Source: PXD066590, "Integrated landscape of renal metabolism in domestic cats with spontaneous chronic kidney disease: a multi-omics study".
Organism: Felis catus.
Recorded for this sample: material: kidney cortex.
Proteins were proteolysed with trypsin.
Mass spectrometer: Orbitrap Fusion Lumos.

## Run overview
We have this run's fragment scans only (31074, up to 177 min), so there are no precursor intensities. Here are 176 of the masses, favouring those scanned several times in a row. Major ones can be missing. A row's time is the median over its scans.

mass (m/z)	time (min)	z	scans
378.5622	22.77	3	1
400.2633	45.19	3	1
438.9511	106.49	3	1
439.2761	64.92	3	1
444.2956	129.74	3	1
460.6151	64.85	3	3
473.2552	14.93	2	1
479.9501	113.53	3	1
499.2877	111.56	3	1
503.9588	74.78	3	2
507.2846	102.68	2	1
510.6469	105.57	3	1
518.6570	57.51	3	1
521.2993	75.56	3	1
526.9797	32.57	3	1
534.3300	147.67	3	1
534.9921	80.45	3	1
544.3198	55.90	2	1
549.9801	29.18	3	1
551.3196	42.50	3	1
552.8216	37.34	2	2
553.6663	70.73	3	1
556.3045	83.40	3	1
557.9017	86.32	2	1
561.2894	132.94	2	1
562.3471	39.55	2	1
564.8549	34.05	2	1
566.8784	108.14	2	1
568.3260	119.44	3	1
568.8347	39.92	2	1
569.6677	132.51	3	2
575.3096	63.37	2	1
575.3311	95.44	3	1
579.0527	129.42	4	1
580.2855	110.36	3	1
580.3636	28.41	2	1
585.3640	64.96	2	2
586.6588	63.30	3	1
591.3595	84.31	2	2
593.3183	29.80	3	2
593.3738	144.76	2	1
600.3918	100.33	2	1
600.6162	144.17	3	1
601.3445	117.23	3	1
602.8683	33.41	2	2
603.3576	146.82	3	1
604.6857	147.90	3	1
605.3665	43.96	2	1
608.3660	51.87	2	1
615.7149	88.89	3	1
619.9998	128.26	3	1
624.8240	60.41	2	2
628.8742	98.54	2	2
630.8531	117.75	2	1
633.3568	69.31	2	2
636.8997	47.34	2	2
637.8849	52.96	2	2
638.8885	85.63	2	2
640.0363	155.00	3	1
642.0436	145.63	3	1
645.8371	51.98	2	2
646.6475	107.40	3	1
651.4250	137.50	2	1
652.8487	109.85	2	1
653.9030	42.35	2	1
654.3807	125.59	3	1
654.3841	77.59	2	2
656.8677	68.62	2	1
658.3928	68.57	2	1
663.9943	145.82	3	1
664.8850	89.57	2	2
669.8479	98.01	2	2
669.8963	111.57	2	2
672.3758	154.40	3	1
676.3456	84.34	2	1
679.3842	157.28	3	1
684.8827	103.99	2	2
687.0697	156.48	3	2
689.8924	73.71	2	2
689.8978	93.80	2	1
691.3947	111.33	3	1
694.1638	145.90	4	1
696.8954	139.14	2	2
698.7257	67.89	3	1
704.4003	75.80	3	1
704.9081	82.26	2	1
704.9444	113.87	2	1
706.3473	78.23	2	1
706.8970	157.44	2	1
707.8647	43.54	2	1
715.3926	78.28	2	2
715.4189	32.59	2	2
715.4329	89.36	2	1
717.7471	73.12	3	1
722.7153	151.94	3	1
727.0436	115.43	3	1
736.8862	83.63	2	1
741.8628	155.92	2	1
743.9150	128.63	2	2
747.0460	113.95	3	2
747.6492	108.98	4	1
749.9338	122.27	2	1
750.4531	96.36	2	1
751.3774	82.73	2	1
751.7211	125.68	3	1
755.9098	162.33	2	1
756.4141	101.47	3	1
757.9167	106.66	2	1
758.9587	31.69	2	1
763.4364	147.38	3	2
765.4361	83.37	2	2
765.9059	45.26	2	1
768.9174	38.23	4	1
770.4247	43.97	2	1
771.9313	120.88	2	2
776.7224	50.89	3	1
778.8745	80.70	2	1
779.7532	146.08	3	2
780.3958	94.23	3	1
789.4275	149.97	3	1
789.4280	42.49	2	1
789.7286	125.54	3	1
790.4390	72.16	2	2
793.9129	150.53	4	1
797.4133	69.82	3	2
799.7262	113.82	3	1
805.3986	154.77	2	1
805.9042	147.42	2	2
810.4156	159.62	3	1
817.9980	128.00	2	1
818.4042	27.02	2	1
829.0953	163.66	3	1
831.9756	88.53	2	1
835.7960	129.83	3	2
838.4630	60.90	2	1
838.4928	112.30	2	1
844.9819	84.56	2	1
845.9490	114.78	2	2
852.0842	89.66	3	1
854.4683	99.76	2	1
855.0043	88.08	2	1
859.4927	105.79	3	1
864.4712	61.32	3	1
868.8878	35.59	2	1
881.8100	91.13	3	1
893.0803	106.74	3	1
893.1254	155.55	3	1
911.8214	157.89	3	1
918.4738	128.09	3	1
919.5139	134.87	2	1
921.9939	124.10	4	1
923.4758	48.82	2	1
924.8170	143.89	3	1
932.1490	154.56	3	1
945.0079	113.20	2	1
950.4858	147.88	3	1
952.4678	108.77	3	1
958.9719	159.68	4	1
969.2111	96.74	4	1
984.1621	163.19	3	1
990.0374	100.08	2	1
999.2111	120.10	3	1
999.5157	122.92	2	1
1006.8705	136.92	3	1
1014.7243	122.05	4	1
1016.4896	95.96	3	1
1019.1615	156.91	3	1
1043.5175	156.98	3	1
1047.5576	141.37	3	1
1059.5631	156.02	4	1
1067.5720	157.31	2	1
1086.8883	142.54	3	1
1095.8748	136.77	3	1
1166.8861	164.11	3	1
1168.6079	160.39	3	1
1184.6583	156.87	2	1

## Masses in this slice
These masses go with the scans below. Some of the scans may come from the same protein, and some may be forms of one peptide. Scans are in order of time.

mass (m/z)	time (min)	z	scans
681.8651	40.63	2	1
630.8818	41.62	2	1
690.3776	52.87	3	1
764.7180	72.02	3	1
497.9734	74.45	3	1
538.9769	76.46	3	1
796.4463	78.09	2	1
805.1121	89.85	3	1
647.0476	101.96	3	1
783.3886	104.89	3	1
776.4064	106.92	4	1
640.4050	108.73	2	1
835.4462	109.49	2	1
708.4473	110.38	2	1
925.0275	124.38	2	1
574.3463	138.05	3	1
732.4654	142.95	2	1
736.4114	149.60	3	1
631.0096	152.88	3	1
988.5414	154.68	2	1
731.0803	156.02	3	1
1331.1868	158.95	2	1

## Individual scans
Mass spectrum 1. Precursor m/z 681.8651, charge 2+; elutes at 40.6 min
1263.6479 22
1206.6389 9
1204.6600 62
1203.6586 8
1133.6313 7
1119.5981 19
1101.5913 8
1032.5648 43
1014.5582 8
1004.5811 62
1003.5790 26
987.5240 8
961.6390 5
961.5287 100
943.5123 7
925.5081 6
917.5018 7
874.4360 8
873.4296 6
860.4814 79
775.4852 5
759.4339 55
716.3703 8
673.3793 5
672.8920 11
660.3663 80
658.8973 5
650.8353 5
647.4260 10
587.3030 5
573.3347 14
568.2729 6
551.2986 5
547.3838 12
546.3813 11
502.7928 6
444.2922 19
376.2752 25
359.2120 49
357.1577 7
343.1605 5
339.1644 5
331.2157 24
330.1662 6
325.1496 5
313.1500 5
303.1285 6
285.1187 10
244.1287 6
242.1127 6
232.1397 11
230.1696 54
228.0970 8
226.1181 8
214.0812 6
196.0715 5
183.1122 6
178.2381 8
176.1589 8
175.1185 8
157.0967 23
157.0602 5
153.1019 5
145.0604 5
Proposed sequence: VGSSATTVSEIVGR
Match probability: 0.99
From: Long-chain-fatty-acid--CoA ligase ACSBG1 (ACSBG1, A0ABI7Z3X1)
Annotated peaks: y1 +R = 175.1185, y2 +G = 232.1397, y4 +IV = 444.2922, y5 +E = 573.3347, y6 +S = 660.3663, y7 +V = 759.4339, y8 +T = 860.4814, y9 +T = 961.5287, y10 +A = 1032.5648, y11 +S = 1119.5981, y12 +S = 1206.6389, y13 +G = 1263.6479, b2 +VG = 157.0967, b3 +S = 244.1287, y9-H2O = 943.5123, y10-H2O = 1014.5582, y11-H2O = 1101.5913, y11-H2O++ = 551.2986, b3-H2O = 226.1181, b4-H2O = 313.1500, int. GS = 145.0604, int. GSSA = 303.1285, int. SEI = 330.1662

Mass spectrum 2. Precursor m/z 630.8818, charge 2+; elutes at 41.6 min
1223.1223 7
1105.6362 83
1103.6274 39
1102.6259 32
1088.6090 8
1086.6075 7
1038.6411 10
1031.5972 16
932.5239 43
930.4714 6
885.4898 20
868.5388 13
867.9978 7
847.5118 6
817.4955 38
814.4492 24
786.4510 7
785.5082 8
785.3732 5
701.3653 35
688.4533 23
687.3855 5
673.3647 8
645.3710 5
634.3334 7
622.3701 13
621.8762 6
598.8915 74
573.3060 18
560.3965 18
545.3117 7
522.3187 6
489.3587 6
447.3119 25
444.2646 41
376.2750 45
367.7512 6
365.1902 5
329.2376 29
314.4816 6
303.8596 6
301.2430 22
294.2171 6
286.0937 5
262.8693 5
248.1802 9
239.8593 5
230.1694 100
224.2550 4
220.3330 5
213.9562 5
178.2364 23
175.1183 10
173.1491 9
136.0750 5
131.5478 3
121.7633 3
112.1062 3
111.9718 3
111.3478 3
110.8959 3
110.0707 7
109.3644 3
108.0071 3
Proposed sequence: (+229.16)-VDEQLAK(+229.16)
Match probability: 0.99
From: Annexin (ANXA3, A0ABI7ZDA7)
Annotated peaks: y1 +K(+229.16) = 376.2750, y2 +A = 447.3119, y3 +L = 560.3965, y4 +Q = 688.4533, y5 +E = 817.4955, y6 +D = 932.5239, b1 +(+229.16)-V = 329.2376, b2 +D = 444.2646, b3 +E = 573.3060, b4 +Q = 701.3653, b5 +L = 814.4492, b6 +A = 885.4898, a1 = 301.2430, a3 = 545.3117, a5 = 786.4510, parent-H2O++ = 621.8762, parent-NH3++ = 622.3701, cleaved tag = 230.1694

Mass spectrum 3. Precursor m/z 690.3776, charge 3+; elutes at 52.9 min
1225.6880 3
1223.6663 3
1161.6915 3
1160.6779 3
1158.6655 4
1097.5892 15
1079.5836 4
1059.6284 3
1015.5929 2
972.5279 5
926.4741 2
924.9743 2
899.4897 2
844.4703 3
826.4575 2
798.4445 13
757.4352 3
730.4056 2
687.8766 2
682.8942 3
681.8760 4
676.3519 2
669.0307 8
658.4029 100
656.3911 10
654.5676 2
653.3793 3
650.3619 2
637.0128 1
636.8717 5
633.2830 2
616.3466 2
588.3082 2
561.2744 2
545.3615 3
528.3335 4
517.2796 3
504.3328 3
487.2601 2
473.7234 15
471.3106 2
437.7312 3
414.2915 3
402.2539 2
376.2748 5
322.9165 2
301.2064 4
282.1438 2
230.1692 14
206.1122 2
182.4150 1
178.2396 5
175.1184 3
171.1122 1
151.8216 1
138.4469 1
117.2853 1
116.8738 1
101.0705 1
Proposed sequence: (+229.16)-LAGGQTSQPTTPLTSPQR
Match probability: 0.99
From: Ubiquitin conjugation factor E4 (UBE4B, A0ABI8A9F8)
Annotated peaks: y1 +R = 175.1184, y4 +SPQ = 487.2601, y5 +T = 588.3082, y7 +PL = 798.4445, y8 +T = 899.4897, y10 +PT = 1097.5892, b2 +(+229.16)-LA = 414.2915, b3 +G = 471.3106, b4 +G = 528.3335, b5 +Q = 656.3911, b6 +T = 757.4352, b7 +S = 844.4703, b8 +Q = 972.5279, y10-H2O = 1079.5836, b7-H2O = 826.4575, imm Q = 101.0705, cleaved tag = 230.1692

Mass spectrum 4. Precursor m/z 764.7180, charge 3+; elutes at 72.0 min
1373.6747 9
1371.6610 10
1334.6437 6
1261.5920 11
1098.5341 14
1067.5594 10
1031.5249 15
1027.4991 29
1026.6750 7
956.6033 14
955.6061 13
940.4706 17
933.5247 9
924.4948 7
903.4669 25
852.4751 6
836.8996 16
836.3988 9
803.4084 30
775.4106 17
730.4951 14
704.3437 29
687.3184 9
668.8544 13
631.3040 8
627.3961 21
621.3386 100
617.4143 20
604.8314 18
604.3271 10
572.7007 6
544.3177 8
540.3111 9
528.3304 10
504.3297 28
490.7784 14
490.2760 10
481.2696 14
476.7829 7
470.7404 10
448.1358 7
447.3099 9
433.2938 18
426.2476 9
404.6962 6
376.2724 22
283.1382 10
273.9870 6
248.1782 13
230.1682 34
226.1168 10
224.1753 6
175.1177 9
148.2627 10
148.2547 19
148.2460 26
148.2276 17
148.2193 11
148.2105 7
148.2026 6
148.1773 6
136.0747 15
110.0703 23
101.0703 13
Proposed sequence: (+229.16)-LYDPGQQYASHVC(+57.02)QLQR
Match probability: 0.99
From: Rho GTPase activating protein 45 (ARHGAP45, A0ABI8AA57)
Annotated peaks: y1 +R = 175.1177, y4 +QLQ = 544.3177, y5 +C(+57.02) = 704.3437, y6 +V = 803.4084, y7 +H = 940.4706, y7++ = 470.7404, y8 +S = 1027.4991, y9 +A = 1098.5341, y10 +Y = 1261.5920, y10++ = 631.3040, y14++ = 836.3988, b3 +(+229.16)-LYD = 621.3386, b5 +PG = 775.4106, b6 +Q = 903.4669, b7 +Q = 1031.5249, y5-NH3 = 687.3184, y11-H2O = 1371.6610, b10-H2O = 1334.6437, int. PGQ = 283.1382, imm Q = 101.0703, imm H = 110.0703, imm Y = 136.0747, cleaved tag = 230.1682, y14++ M+1 = 836.8996
Further peaks fit a co-eluting peptide: (+229.16)-AQVVHSQVEEPQLLGAK(+229.16) (3+, m/z 764.44): y1 = 376.2724, y2 = 447.3099, y3 = 504.3297, b3 = 528.3304, y4 = 617.4143, b4 = 627.3961, y5 = 730.4951, y7 = 955.6061

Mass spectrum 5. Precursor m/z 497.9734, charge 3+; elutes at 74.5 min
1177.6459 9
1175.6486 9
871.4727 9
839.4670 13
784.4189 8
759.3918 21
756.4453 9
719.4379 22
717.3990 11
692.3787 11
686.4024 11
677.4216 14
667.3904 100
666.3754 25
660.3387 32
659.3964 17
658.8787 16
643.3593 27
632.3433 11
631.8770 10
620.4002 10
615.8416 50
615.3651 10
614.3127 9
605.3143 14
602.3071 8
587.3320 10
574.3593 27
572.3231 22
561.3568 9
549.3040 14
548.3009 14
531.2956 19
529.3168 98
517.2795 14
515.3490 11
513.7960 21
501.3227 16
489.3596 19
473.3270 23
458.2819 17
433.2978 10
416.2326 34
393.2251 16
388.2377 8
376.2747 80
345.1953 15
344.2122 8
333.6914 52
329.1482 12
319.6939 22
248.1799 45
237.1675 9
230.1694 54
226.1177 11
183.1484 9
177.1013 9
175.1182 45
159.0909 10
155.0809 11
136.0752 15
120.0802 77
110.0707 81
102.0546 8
Proposed sequence: (+229.16)-DLNALGFK(+229.16)R
Match probability: 0.99
From: Long-chain-fatty-acid--CoA ligase ACSBG1 (ACSBG1, A0ABI7Z3X1)
Annotated peaks: y1 +R = 175.1182, y8++ = 574.3593, b1 +(+229.16)-D = 345.1953, b2 +L = 458.2819, b3 +N = 572.3231, b4 +A = 643.3593, b5 +L = 756.4453, b8++ +GFK(+229.16) = 659.3964, y2-NH3 = 515.3490, y4-NH3 = 719.4379, a4 = 615.3651, imm F = 120.0802, cleaved tag = 230.1694

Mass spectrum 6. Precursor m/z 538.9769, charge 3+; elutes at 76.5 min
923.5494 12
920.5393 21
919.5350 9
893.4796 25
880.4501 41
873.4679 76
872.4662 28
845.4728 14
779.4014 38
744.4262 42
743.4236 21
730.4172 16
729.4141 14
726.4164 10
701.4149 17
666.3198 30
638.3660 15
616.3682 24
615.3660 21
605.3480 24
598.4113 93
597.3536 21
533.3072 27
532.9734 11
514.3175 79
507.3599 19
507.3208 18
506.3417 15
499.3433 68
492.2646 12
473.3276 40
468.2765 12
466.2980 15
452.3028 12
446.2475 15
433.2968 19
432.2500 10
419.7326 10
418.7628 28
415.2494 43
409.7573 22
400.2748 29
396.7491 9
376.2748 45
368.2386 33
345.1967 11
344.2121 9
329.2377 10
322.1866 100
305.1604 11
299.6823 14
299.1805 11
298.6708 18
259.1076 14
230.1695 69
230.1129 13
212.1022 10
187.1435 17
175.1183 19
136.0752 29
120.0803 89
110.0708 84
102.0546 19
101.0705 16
Proposed sequence: (+229.16)-VAVVHTLQTDFR
Match probability: 0.99
From: B30.2/SPRY domain-containing protein (SPRYD4, A0ABI7XBX6)
Annotated peaks: y1 +R = 175.1183, y2 +F = 322.1866, y5 +QTD = 666.3198, y6 +L = 779.4014, y7 +T = 880.4501, b1 +(+229.16)-V = 329.2377, b2 +A = 400.2748, b3 +V = 499.3433, b4 +V = 598.4113, b5++ +H = 368.2386, b6++ +T = 418.7628, y2-NH3 = 305.1604, b6-H2O++ = 409.7573, b7-H2O++ = 466.2980, b10-H2O++ = 638.3660, parent-H2O+++ = 532.9734, int. QT-H2O = 212.1022, int. QT = 230.1129, imm Q = 101.0705, imm H = 110.0708, imm F = 120.0803, cleaved tag = 230.1695

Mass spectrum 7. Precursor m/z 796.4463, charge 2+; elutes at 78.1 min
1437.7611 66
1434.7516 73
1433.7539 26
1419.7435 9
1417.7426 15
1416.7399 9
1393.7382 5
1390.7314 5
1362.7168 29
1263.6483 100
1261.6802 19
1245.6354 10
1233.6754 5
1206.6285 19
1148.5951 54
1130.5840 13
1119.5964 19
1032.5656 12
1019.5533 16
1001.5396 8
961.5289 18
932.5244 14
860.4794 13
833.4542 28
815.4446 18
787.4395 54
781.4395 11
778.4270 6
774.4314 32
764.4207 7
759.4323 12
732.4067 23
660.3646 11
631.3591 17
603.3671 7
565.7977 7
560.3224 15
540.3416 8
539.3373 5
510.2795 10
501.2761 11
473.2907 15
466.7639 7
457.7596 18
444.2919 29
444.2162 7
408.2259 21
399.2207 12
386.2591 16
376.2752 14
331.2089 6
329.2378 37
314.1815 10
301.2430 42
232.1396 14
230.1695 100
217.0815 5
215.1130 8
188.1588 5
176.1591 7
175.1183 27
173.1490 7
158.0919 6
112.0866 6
Against scan 1, this peptide measures about 229.16 Da heavier. Recurring here: scan 1's y6, y7, y8, y9, y10, y11, y12 and y13. Shifted by that mass: that scan's b2 to 386.2591, b3 to 473.2907.
Proposed sequence: (+229.16)-VGSSATTVSEIVGR
Match probability: 0.99
From: Long-chain-fatty-acid--CoA ligase ACSBG1 (ACSBG1, A0ABI7Z3X1)
Annotated peaks: y1 +R = 175.1183, y2 +G = 232.1396, y3 +V = 331.2089, y4 +I = 444.2919, y6 +SE = 660.3646, y7 +V = 759.4323, y8 +T = 860.4794, y9 +T = 961.5289, y10 +A = 1032.5656, y11 +S = 1119.5964, y12 +S = 1206.6285, y13 +G = 1263.6483, b1 +(+229.16)-V = 329.2378, b2 +G = 386.2591, b3 +S = 473.2907, b4 +S = 560.3224, b5 +A = 631.3591, b6 +T = 732.4067, b7 +T = 833.4542, b8 +V = 932.5244, b9 +S = 1019.5533, b10 +E = 1148.5951, b11 +I = 1261.6802, y1-NH3 = 158.0919, y2-NH3 = 215.1130, y3-NH3 = 314.1815, y13-H2O = 1245.6354, b7-H2O = 815.4446, b9-H2O = 1001.5396, b10-H2O = 1130.5840, a1 = 301.2430, a5 = 603.3671, parent-H2O++ = 787.4395, int. SE = 217.0815, int. EIVG = 399.2207, imm R-NH3 = 112.0866, cleaved tag = 230.1695

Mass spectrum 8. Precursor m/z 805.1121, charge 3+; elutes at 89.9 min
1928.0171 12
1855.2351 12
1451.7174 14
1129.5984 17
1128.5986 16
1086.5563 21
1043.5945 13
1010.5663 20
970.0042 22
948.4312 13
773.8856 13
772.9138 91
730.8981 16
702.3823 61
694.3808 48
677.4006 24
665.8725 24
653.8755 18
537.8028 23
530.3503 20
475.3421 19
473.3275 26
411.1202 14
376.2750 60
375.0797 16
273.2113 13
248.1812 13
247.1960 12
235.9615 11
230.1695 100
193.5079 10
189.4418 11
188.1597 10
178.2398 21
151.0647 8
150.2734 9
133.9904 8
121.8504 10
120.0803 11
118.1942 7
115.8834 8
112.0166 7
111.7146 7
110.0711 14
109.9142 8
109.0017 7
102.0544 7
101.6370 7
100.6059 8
Proposed sequence: (+229.16)-C(+57.02)TK(+229.16)PELTN(+0.98)GYISDVK(+229.16)
Match probability: 0.75
From: Sushi domain-containing protein (F13B, A0ABI7W620), if the peptide is right
Annotated peaks: y1 +K(+229.16) = 376.2750, y2 +V = 475.3421, y4 +SD = 677.4006, y7 +GYI = 1010.5663, b5++ = 537.8028, b8++ +LTN(+0.98) = 702.3823, b9++ +G = 730.8981, b13++ = 970.0042, imm E = 102.0544, cleaved tag = 230.1695

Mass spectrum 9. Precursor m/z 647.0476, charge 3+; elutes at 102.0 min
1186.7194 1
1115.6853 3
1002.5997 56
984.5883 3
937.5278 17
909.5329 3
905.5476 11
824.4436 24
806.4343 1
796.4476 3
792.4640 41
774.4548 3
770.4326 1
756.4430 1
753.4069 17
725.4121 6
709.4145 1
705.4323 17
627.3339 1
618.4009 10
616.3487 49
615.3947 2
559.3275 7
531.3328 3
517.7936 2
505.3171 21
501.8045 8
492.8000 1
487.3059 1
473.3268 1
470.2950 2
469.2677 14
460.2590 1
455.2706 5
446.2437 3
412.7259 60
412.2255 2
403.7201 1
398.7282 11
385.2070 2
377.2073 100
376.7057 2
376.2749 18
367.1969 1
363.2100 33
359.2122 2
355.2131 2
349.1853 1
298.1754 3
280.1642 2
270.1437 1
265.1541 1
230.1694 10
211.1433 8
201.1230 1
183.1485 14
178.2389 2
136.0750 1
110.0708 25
Proposed sequence: (+229.16)-ESLGHALPLSSLEK(+229.16)
Match probability: 0.99
From: Long-chain-fatty-acid--CoA ligase ACSBG1 (ACSBG1, A0ABI7Z3X1)
Annotated peaks: y1 +K(+229.16) = 376.2749, y2 +E = 505.3171, y3 +L = 618.4009, y4 +S = 705.4323, y5 +S = 792.4640, y6 +L = 905.5476, y7 +P = 1002.5997, y7++ = 501.8045, y8 +L = 1115.6853, y9 +A = 1186.7194, b1 +(+229.16)-E = 359.2122, b2 +S = 446.2437, b3 +L = 559.3275, b4 +G = 616.3487, b5 +H = 753.4069, b5++ = 377.2073, b6 +A = 824.4436, b6++ = 412.7259, b7 +L = 937.5278, b7++ = 469.2677, b8++ +P = 517.7936, y2-H2O = 487.3059, y5-H2O = 774.4548, y7-H2O = 984.5883, y7-H2O++ = 492.8000, b6-H2O = 806.4343, b6-H2O++ = 403.7201, b7-H2O++ = 460.2590, a3 = 531.3328, a5 = 725.4121, a6 = 796.4476, a7 = 909.5329, int. LP-CO = 183.1485, int. SL = 201.1230, int. LP = 211.1433, int. PLS-H2O = 280.1642, int. PLS = 298.1754, int. PLSS = 385.2070, int. PLSSLE = 627.3339, imm H = 110.0708, cleaved tag = 230.1694

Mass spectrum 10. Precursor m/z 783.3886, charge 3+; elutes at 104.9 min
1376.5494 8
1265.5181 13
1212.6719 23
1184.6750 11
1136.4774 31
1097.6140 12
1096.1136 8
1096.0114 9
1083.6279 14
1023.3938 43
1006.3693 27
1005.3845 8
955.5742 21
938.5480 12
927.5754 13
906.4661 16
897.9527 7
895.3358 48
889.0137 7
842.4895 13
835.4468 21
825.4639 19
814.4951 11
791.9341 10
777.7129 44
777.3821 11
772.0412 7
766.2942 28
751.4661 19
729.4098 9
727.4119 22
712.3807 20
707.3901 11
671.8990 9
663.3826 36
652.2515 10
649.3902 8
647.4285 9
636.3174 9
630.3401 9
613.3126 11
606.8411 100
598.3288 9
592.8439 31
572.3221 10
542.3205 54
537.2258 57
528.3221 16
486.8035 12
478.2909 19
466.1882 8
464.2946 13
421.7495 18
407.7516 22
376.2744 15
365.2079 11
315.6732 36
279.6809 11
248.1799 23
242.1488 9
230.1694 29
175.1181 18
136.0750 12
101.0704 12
Proposed sequence: not identified

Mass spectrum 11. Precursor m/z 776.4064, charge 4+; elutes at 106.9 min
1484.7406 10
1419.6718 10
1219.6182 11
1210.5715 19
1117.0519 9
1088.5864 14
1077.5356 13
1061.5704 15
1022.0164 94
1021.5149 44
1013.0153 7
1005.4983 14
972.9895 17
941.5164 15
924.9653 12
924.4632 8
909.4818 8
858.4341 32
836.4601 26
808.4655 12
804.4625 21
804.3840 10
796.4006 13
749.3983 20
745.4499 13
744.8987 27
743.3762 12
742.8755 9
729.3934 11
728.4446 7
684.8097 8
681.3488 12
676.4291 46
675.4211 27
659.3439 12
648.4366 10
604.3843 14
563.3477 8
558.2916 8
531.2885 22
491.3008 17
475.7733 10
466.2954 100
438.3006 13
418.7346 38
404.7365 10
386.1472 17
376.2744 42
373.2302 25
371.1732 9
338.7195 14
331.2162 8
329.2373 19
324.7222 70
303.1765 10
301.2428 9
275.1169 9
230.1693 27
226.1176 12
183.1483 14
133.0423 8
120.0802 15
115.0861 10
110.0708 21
Proposed sequence: (+229.16)-VHPIC(+57.02)PQPPYTVHQMFHEALDK(+229.16)
Match probability: 0.99
From: Long-chain-fatty-acid--CoA ligase ACSBG1 (ACSBG1, A0ABI7Z3X1)
Annotated peaks: y1 +K(+229.16) = 376.2744, y2 +D = 491.3008, y3 +L = 604.3843, y4 +A = 675.4211, y5 +E = 804.4625, y6 +H = 941.5164, y7 +F = 1088.5864, y8 +M = 1219.6182, y10 +HQ = 1484.7406, y10++ = 742.8755, y13++ +YTV = 924.4632, y14++ +P = 972.9895, y15++ +P = 1021.5149, y15+++ = 681.3488, b1 +(+229.16)-V = 329.2373, b2 +H = 466.2954, b3 +P = 563.3477, b4 +I = 676.4291, b4++ = 338.7195, b5 +C(+57.02) = 836.4601, b5++ = 418.7346, b7 +PQ = 1061.5704, b7++ = 531.2885, a1 = 301.2428, a2 = 438.3006, a4 = 648.4366, a5 = 808.4655, int. PQ = 226.1176, int. PIC(+57.02) = 371.1732, int. C(+57.02)PQ = 386.1472, int. PPYTV = 558.2916, imm H = 110.0708, imm F = 120.0802, imm C(cam) = 133.0423, cleaved tag = 230.1693, y10++ M+1 = 743.3762, y13++ M+1 = 924.9653, y15++ M+1 = 1022.0164

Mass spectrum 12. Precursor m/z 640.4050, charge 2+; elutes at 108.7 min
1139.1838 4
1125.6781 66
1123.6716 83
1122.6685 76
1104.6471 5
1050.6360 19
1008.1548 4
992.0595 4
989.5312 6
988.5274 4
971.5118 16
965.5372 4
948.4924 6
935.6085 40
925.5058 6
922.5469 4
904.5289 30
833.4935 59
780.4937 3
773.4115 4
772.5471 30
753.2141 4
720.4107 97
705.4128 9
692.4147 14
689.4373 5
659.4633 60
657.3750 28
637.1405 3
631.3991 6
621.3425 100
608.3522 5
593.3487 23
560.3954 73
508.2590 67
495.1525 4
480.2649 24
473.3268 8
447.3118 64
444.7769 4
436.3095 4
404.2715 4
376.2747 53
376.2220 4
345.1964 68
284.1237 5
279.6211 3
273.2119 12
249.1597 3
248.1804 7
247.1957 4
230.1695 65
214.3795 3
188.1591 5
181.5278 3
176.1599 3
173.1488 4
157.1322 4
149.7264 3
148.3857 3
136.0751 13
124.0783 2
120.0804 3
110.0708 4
Proposed sequence: (+229.16)-DYLVLAK(+229.16)
Match probability: 0.99
From: Long-chain-fatty-acid--CoA ligase ACSBG1 (ACSBG1, A0ABI7Z3X1)
Annotated peaks: y1 +K(+229.16) = 376.2747, y2 +A = 447.3118, y3 +L = 560.3954, y4 +V = 659.4633, y5 +L = 772.5471, y6 +Y = 935.6085, b1 +(+229.16)-D = 345.1964, b2 +Y = 508.2590, b3 +L = 621.3425, b4 +V = 720.4107, b5 +L = 833.4935, b6 +A = 904.5289, a2 = 480.2649, a3 = 593.3487, a4 = 692.4147, parent-H2O++ = 631.3991, int. YLV = 376.2220, imm Y = 136.0751, cleaved tag = 230.1695

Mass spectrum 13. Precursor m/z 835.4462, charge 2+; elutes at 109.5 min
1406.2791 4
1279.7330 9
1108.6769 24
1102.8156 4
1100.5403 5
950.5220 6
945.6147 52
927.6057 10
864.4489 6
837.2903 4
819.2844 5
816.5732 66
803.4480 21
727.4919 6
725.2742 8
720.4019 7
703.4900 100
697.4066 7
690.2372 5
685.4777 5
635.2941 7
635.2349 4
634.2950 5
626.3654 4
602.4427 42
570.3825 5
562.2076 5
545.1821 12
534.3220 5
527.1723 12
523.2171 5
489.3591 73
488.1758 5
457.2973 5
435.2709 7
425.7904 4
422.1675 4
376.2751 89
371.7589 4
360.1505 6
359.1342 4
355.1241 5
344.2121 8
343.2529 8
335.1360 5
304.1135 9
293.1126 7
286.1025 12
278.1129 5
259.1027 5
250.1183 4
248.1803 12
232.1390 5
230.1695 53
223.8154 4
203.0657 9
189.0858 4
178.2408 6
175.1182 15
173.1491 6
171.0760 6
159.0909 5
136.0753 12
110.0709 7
Proposed sequence: SDTSGNYEITLLK(+229.16)
Match probability: 0.99
From: Annexin (ANXA3, A0ABI7ZDA7)
Annotated peaks: y1 +K(+229.16) = 376.2751, y2 +L = 489.3591, y3 +L = 602.4427, y4 +T = 703.4900, y5 +I = 816.5732, y6 +E = 945.6147, y7 +Y = 1108.6769, y9 +GN = 1279.7330, b2 +SD = 203.0657, b3 +T = 304.1135, b6 +SGN = 562.2076, b7 +Y = 725.2742, y4-H2O = 685.4777, y6-H2O = 927.6057, b3-H2O = 286.1025, b6-NH3 = 545.1821, b8-NH3 = 837.2903, int. TS-H2O = 171.0760, int. TS = 189.0858, int. NY-CO = 250.1183, int. SGN = 259.1027, int. NY = 278.1129, int. YE = 293.1126, int. GNY = 335.1360, int. TSGN = 360.1505, int. SGNY = 422.1675, imm Y = 136.0753, cleaved tag = 230.1695

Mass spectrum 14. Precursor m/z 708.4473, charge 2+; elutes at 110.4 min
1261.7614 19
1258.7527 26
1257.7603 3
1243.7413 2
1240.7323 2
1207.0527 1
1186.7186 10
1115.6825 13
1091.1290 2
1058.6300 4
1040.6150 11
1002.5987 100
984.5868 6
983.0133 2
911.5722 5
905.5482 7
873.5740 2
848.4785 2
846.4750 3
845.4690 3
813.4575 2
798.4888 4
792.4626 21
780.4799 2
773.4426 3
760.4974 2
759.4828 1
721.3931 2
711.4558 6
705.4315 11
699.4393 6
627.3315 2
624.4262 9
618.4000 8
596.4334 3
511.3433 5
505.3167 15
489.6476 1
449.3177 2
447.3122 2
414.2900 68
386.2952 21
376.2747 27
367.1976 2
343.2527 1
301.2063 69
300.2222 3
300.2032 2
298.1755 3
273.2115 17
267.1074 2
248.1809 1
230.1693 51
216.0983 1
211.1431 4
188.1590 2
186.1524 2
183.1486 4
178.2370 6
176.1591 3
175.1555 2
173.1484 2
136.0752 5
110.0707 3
Against scan 9, the neutral mass is about 523.24 Da lighter. Shared peaks include scan 9's y1, y2, y3, y4, y5, y6, y7 and y8. Moved by the same mass: that scan's b6 to 301.2063 (b1 here), b7 to 414.2900 (b2 here).
Proposed sequence: (+229.16)-ALPLSSLEK(+229.16)
Match probability: 0.99
From: Long-chain-fatty-acid--CoA ligase ACSBG1 (ACSBG1, A0ABI7Z3X1)
Annotated peaks: y1 +K(+229.16) = 376.2747, y2 +E = 505.3167, y3 +L = 618.4000, y4 +S = 705.4315, y5 +S = 792.4626, y6 +L = 905.5482, y7 +P = 1002.5987, y8 +L = 1115.6825, b1 +(+229.16)-A = 301.2063, b2 +L = 414.2900, b3 +P = 511.3433, b4 +L = 624.4262, b5 +S = 711.4558, b6 +S = 798.4888, b7 +L = 911.5722, b8 +E = 1040.6150, y7-H2O = 984.5868, b6-H2O = 780.4799, a1 = 273.2115, a2 = 386.2952, a4 = 596.4334, parent-H2O++ = 699.4393, int. LP-CO = 183.1486, int. LP = 211.1431, int. PLS = 298.1755, int. PLSSLE = 627.3315, cleaved tag = 230.1693

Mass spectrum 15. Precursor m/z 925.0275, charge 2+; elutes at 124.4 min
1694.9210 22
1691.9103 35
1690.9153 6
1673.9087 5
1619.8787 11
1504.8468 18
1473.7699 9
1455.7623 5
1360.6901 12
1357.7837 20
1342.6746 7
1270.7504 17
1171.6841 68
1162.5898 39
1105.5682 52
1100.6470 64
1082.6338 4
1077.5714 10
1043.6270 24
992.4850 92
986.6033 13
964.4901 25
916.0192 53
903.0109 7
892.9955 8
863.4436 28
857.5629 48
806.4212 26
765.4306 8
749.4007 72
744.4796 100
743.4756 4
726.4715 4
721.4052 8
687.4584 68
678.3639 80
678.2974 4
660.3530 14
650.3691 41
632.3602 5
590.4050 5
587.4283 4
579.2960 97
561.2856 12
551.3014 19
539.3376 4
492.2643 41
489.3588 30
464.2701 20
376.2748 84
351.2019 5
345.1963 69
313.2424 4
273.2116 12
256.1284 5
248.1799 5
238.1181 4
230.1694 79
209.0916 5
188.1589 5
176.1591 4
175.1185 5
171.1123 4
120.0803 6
Proposed sequence: (+229.16)-DFSVAGGELGPTLK(+229.16)
Match probability: 0.99
From: Long-chain-fatty-acid--CoA ligase ACSBG1 (ACSBG1, A0ABI7Z3X1)
Annotated peaks: y1 +K(+229.16) = 376.2748, y2 +L = 489.3588, y3 +T = 590.4050, y4 +P = 687.4584, y5 +G = 744.4796, y6 +L = 857.5629, y7 +E = 986.6033, y8 +G = 1043.6270, y9 +G = 1100.6470, y10 +A = 1171.6841, y11 +V = 1270.7504, y12 +S = 1357.7837, y13 +F = 1504.8468, b1 +(+229.16)-D = 345.1963, b2 +F = 492.2643, b3 +S = 579.2960, b4 +V = 678.3639, b5 +A = 749.4007, b6 +G = 806.4212, b7 +G = 863.4436, b8 +E = 992.4850, b9 +L = 1105.5682, b10 +G = 1162.5898, b12 +PT = 1360.6901, b13 +L = 1473.7699, y5-H2O = 726.4715, y9-H2O = 1082.6338, b3-H2O = 561.2856, b4-H2O = 660.3530, b12-H2O = 1342.6746, b13-H2O = 1455.7623, a2 = 464.2701, a3 = 551.3014, a4 = 650.3691, a5 = 721.4052, a8 = 964.4901, a9 = 1077.5714, parent-H2O++ = 916.0192, int. VA = 171.1123, int. GPT-H2O = 238.1181, int. GPT = 256.1284, imm F = 120.0803, cleaved tag = 230.1694

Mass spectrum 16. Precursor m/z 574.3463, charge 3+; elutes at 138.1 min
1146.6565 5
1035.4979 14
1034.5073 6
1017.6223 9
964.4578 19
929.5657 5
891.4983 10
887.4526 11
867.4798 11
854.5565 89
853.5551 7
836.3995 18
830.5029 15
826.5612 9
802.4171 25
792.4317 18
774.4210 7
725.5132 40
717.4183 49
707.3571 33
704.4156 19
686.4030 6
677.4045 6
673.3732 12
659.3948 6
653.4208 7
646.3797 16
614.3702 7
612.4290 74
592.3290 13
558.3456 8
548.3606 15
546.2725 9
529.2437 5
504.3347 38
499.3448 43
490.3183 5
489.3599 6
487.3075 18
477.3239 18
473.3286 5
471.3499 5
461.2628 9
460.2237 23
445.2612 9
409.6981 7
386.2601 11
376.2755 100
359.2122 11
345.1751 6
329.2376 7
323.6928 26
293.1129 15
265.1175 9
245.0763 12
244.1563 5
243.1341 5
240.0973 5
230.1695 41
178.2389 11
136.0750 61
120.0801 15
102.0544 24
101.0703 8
Proposed sequence: (+229.16)-VGLLLEYEAQK(+229.16)
Match probability: 0.99
From: B30.2/SPRY domain-containing protein (SPRYD4, A0ABI7XBX6)
Annotated peaks: y1 +K(+229.16) = 376.2755, y2 +Q = 504.3347, y4 +EA = 704.4156, y5 +Y = 867.4798, b1 +(+229.16)-V = 329.2376, b2 +G = 386.2601, b3 +L = 499.3448, b4 +L = 612.4290, b5 +L = 725.5132, b6 +E = 854.5565, b7 +Y = 1017.6223, b8 +E = 1146.6565, y2-NH3 = 487.3075, y2-NH3++ = 244.1563, y3-NH3 = 558.3456, y4-H2O = 686.4030, a3 = 471.3499, a6 = 826.5612, int. LE = 243.1341, int. EY-CO = 265.1175, int. EY = 293.1129, imm Q = 101.0703, imm E = 102.0544, imm Y = 136.0750, cleaved tag = 230.1695
Further peaks fit a co-eluting peptide: (+229.16)-VGLM(+15.99)AIVDEATK(+229.16) (3+, m/z 574.34): y2 = 477.3239, y3 = 548.3606, b4 = 646.3797, y4 = 677.4045, b5 = 717.4183, y5 = 792.4317, b6 = 830.5029, y6 = 891.4983, b7 = 929.5657

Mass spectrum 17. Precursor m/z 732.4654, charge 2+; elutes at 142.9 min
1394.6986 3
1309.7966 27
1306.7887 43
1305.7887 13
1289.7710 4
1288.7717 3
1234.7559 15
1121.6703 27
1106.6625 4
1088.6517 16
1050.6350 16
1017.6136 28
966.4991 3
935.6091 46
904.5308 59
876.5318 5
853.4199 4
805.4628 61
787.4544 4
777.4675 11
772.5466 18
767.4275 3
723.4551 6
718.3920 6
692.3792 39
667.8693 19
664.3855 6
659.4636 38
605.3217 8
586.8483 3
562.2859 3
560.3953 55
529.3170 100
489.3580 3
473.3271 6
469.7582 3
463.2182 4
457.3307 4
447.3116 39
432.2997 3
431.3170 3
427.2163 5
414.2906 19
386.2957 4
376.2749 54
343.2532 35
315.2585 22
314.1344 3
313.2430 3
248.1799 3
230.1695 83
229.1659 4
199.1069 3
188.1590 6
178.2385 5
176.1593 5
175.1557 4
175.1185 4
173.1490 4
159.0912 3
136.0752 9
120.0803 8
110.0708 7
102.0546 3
Compared with scan 12, the neutral mass is about 184.12 Da heavier. Recurring here: that scan's y1, y2, y3, y4, y5 and y6. Moved by the same mass: scan 12's b1 to 529.3170 (b3 here), b2 to 692.3792 (b4 here), b3 to 805.4628 (b5 here), b4 to 904.5308 (b6 here), b5 to 1017.6136 (b7 here).
Proposed sequence: (+229.16)-LADYLVLAK(+229.16)
Match probability: 0.99
From: Long-chain-fatty-acid--CoA ligase ACSBG1 (ACSBG1, A0ABI7Z3X1)
Annotated peaks: y1 +K(+229.16) = 376.2749, y2 +A = 447.3116, y3 +L = 560.3953, y4 +V = 659.4636, y5 +L = 772.5466, y6 +Y = 935.6091, y7 +D = 1050.6350, y8 +A = 1121.6703, b1 +(+229.16)-L = 343.2532, b2 +A = 414.2906, b3 +D = 529.3170, b4 +Y = 692.3792, b5 +L = 805.4628, b6 +V = 904.5308, b7 +L = 1017.6136, b8 +A = 1088.6517, b5-H2O = 787.4544, a1 = 315.2585, a2 = 386.2957, a4 = 664.3855, a5 = 777.4675, a6 = 876.5318, parent-H2O++ = 723.4551, int. ADYL = 463.2182, imm Y = 136.0752, cleaved tag = 230.1695

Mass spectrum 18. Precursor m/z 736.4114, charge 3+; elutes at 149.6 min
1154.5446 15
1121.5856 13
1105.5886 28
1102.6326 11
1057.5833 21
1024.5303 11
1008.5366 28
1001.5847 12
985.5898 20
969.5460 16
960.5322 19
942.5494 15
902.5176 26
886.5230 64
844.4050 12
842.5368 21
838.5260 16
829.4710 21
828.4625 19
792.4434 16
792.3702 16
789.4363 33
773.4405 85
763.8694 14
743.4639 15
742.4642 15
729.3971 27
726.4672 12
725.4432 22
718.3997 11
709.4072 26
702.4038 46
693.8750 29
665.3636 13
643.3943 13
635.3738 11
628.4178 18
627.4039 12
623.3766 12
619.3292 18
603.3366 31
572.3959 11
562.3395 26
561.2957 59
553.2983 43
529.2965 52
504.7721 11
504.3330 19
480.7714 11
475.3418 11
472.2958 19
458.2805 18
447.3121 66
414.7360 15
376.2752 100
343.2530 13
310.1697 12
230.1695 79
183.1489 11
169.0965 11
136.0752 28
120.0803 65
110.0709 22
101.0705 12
Proposed sequence: (+229.16)-ELM(+15.99)VALVTPPAMFDAK(+229.16)
Match probability: 0.90
Other possibilities: (+229.16)-ELMVALVTPPAM(+15.99)FDAK(+229.16), probability 0.10
Too few site-determining ions to place the modification firmly.
From: Annexin (ANXA3, A0ABI7ZDA7)
Annotated peaks (top candidate): y1 +K(+229.16) = 376.2752, y2 +A = 447.3121, y3 +D = 562.3395, y4 +F = 709.4072, y7 +PAM = 1008.5366, y7++ = 504.7721, y8 +P = 1105.5886, y8++ = 553.2983, b2 +(+229.16)-EL = 472.2958, b3 +M(+15.99) = 619.3292, b4 +V = 718.3997, b5 +A = 789.4363, b6 +L = 902.5176, b7 +V = 1001.5847, b8 +T = 1102.6326, b5-CH4SO = 725.4432, b6-CH4SO = 838.5260, imm F = 120.0803, cleaved tag = 230.1695

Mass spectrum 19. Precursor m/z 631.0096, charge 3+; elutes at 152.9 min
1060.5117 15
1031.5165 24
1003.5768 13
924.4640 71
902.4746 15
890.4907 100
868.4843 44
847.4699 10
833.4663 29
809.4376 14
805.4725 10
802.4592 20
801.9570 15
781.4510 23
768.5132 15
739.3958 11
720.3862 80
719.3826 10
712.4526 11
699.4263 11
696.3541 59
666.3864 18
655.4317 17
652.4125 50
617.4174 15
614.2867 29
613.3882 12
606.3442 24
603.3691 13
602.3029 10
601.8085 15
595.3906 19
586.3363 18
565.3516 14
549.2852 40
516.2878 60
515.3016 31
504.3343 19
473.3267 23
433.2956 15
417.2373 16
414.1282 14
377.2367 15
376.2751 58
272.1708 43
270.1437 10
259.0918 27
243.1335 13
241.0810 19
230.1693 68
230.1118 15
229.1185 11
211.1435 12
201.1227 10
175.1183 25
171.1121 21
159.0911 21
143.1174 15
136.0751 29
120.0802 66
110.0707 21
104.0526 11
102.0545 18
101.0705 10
Proposed sequence: (+229.16)-FGDFIDVSEGPLIPR
Match probability: 0.99
From: Mitochondrial ribosomal protein L39 (A0ABI7YL78)
Annotated peaks: y1 +R = 175.1183, y2 +P = 272.1708, y5 +PLI = 595.3906, y6 +G = 652.4125, y7 +E = 781.4510, y8 +S = 868.4843, b1 +(+229.16)-F = 377.2367, b3 +GD = 549.2852, b4 +F = 696.3541, b5 +I = 809.4376, b6 +D = 924.4640, imm E = 102.0545, imm F = 120.0802, cleaved tag = 230.1693

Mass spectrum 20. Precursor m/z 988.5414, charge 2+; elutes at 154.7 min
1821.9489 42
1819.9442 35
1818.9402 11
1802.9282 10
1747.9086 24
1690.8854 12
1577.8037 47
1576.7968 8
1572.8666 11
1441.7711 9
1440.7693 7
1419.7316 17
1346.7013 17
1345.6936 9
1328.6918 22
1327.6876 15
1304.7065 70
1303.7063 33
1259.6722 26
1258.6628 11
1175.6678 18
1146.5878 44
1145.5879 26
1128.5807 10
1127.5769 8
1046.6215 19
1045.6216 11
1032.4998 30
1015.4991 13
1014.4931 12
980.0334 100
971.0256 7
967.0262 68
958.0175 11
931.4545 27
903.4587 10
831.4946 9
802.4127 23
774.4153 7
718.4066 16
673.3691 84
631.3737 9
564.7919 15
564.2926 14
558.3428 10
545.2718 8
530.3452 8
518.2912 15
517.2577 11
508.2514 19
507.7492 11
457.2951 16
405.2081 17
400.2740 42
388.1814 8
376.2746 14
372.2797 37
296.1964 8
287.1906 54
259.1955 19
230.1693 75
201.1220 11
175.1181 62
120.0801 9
Proposed sequence: (+229.16)-GIGTDEETLISILTER
Match probability: 0.99
From: Annexin (ANXA3, A0ABI7ZDA7)
Annotated peaks: y1 +R = 175.1181, y3 +TE = 405.2081, y4 +L = 518.2912, y5 +I = 631.3737, y6 +S = 718.4066, y7 +I = 831.4946, y9 +TL = 1045.6216, y11 +EE = 1303.7063, y14 +GTD = 1576.7968, b1 +(+229.16)-G = 287.1906, b2 +I = 400.2740, b3 +G = 457.2951, b4 +T = 558.3428, b5 +D = 673.3691, b6 +E = 802.4127, b7 +E = 931.4545, b8 +T = 1032.4998, b9 +L = 1145.5879, b10 +I = 1258.6628, b11 +S = 1345.6936, y3-NH3 = 388.1814, b8-H2O = 1014.4931, b9-H2O = 1127.5769, b11-H2O = 1327.6876, b12-H2O = 1440.7693, a1 = 259.1955, a2 = 372.2797, a4 = 530.3452, a6 = 774.4153, a7 = 903.4587, int. IS = 201.1220, cleaved tag = 230.1693, b8-H2O M+1 = 1015.4991, b9-H2O M+1 = 1128.5807, b11-H2O M+1 = 1328.6918, b12-H2O M+1 = 1441.7711

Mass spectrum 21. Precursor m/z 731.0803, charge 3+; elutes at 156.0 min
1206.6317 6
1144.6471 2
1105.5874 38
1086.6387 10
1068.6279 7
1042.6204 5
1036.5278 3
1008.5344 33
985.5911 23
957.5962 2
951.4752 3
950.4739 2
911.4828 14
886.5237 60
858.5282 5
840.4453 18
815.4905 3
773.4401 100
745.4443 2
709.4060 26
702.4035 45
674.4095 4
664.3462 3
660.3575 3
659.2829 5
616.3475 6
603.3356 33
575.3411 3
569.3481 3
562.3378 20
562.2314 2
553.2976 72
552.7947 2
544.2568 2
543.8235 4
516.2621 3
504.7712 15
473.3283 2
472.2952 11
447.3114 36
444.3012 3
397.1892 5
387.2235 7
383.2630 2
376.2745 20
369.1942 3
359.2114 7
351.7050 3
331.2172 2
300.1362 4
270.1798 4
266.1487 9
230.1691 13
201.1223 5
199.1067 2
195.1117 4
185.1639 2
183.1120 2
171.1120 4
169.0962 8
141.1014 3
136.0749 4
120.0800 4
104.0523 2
Compared with scan 18, the neutral mass is about 15.99 Da lighter. The peaks in common include scan 18's y1, y2, y3, y4, y7, y7++, y8 and y8++. Moved by the same mass: that scan's b3 to 603.3356, b4 to 702.4035, b5 to 773.4401, b6 to 886.5237, b7 to 985.5911.
Proposed sequence: (+229.16)-ELMVALVTPPAMFDAK(+229.16)
Match probability: 0.99
From: Annexin (ANXA3, A0ABI7ZDA7)
Annotated peaks: y1 +K(+229.16) = 376.2745, y2 +A = 447.3114, y3 +D = 562.3378, y4 +F = 709.4060, y5 +M = 840.4453, y6 +A = 911.4828, y7 +P = 1008.5344, y7++ = 504.7712, y8 +P = 1105.5874, y8++ = 553.2976, y9 +T = 1206.6317, b1 +(+229.16)-E = 359.2114, b2 +L = 472.2952, b3 +M = 603.3356, b4 +V = 702.4035, b5 +A = 773.4401, b6 +L = 886.5237, b7 +V = 985.5911, b8 +T = 1086.6387, b8-H2O = 1068.6279, a1 = 331.2172, a2 = 444.3012, a3 = 575.3411, a4 = 674.4095, a5 = 745.4443, a6 = 858.5282, a7 = 957.5962, int. PA-CO = 141.1014, int. PA = 169.0962, int. VA = 171.1120, int. VT-H2O = 183.1120, int. PP = 195.1117, int. TP = 199.1067, int. VT = 201.1223, int. PPA = 266.1487, int. PAM = 300.1362, int. VALV = 383.2630, int. PPAM = 397.1892, int. PPAMF = 544.2568, int. PAMFD = 562.2314, int. PPAMFD = 659.2829, imm M = 104.0523, imm F = 120.0800, cleaved tag = 230.1691

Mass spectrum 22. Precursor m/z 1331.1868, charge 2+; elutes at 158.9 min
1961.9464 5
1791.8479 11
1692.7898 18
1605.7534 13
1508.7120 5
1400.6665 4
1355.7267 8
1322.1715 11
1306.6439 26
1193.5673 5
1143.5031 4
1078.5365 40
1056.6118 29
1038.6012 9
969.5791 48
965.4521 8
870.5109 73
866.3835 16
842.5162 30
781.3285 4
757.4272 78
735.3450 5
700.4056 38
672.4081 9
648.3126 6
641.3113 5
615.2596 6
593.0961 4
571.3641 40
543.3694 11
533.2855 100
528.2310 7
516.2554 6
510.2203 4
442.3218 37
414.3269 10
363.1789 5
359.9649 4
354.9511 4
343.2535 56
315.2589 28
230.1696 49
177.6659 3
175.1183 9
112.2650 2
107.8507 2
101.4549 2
Proposed sequence: (+229.16)-LVEEGIVSPSDLDLVMSDGLGMR
Match probability: 0.99
From: L-gulonate 3-dehydrogenase (CRYL1, A0ABI7YSW0)
Annotated peaks: y1 +R = 175.1183, y3 +GM = 363.1789, y5 +GL = 533.2855, y6 +D = 648.3126, y7 +S = 735.3450, y8 +M = 866.3835, y9 +V = 965.4521, y10 +L = 1078.5365, y11 +D = 1193.5673, y12 +L = 1306.6439, y14 +SD = 1508.7120, y15 +P = 1605.7534, y16 +S = 1692.7898, y17 +V = 1791.8479, y19 +GI = 1961.9464, b1 +(+229.16)-L = 343.2535, b2 +V = 442.3218, b3 +E = 571.3641, b4 +E = 700.4056, b5 +G = 757.4272, b6 +I = 870.5109, b7 +V = 969.5791, b8 +S = 1056.6118, b11 +PSD = 1355.7267, y5-NH3 = 516.2554, b8-H2O = 1038.6012, a1 = 315.2589, a2 = 414.3269, a3 = 543.3694, a4 = 672.4081, a6 = 842.5162, parent-H2O++ = 1322.1715, int. PSDLD = 528.2310, int. PSDLDL = 641.3113, cleaved tag = 230.1696

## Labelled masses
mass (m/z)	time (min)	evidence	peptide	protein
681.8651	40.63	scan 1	VGSSATTVSEIVGR	ACSBG1
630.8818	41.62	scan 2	(+229.16)-VDEQLAK(+229.16)	ANXA3
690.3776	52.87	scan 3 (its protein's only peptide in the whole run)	(+229.16)-LAGGQTSQPTTPLTSPQR	UBE4B (rests on one peptide)
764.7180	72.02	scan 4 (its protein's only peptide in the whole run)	(+229.16)-LYDPGQQYASHVC(+57.02)QLQR	ARHGAP45 (rests on one peptide)
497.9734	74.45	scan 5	(+229.16)-DLNALGFK(+229.16)R	ACSBG1
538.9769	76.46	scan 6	(+229.16)-VAVVHTLQTDFR	SPRYD4
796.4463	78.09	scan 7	(+229.16)-VGSSATTVSEIVGR	ACSBG1
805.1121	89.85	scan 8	(+229.16)-C(+57.02)TK(+229.16)PELTN(+0.98)GYISDVK(+229.16) (uncertain)	F13B, if the peptide is right
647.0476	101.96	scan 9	(+229.16)-ESLGHALPLSSLEK(+229.16)	ACSBG1
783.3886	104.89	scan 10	unknown	-
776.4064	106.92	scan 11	(+229.16)-VHPIC(+57.02)PQPPYTVHQMFHEALDK(+229.16)	ACSBG1
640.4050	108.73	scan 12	(+229.16)-DYLVLAK(+229.16)	ACSBG1
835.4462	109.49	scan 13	SDTSGNYEITLLK(+229.16)	ANXA3
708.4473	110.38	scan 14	(+229.16)-ALPLSSLEK(+229.16)	ACSBG1
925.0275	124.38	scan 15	(+229.16)-DFSVAGGELGPTLK(+229.16)	ACSBG1
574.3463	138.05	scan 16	(+229.16)-VGLLLEYEAQK(+229.16)	SPRYD4
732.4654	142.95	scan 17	(+229.16)-LADYLVLAK(+229.16)	ACSBG1
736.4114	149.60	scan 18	(+229.16)-ELM(+15.99)VALVTPPAMFDAK(+229.16) (site uncertain)	ANXA3
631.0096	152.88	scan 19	(+229.16)-FGDFIDVSEGPLIPR	Mitochondrial ribosomal protein L39 (A0ABI7YL78)
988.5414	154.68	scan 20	(+229.16)-GIGTDEETLISILTER	ANXA3
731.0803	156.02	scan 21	(+229.16)-ELMVALVTPPAMFDAK(+229.16)	ANXA3
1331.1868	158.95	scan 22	(+229.16)-LVEEGIVSPSDLDLVMSDGLGMR	CRYL1

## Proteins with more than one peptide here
- Scans 1, 5, 7, 9, 11, 12, 14, 15 and 17: 8 peptides of Long-chain-fatty-acid--CoA ligase ACSBG1 (ACSBG1, A0ABI7Z3X1). These scans cover residues 123-136, 162-183, 186-194, 495-503, 707-720 and 756-769 of its 792 residues.
- Scans 2, 13, 18, 20 and 21: 4 peptides of Annexin (ANXA3, A0ABI7ZDA7). These scans cover residues 33-48, 82-97, 170-176 and 305-317 of its 336 residues.
- Scans 6 and 16: 2 peptides of B30.2/SPRY domain-containing protein (SPRYD4, A0ABI7XBX6). These scans cover residues 151-161 and 170-181 of its 207 residues.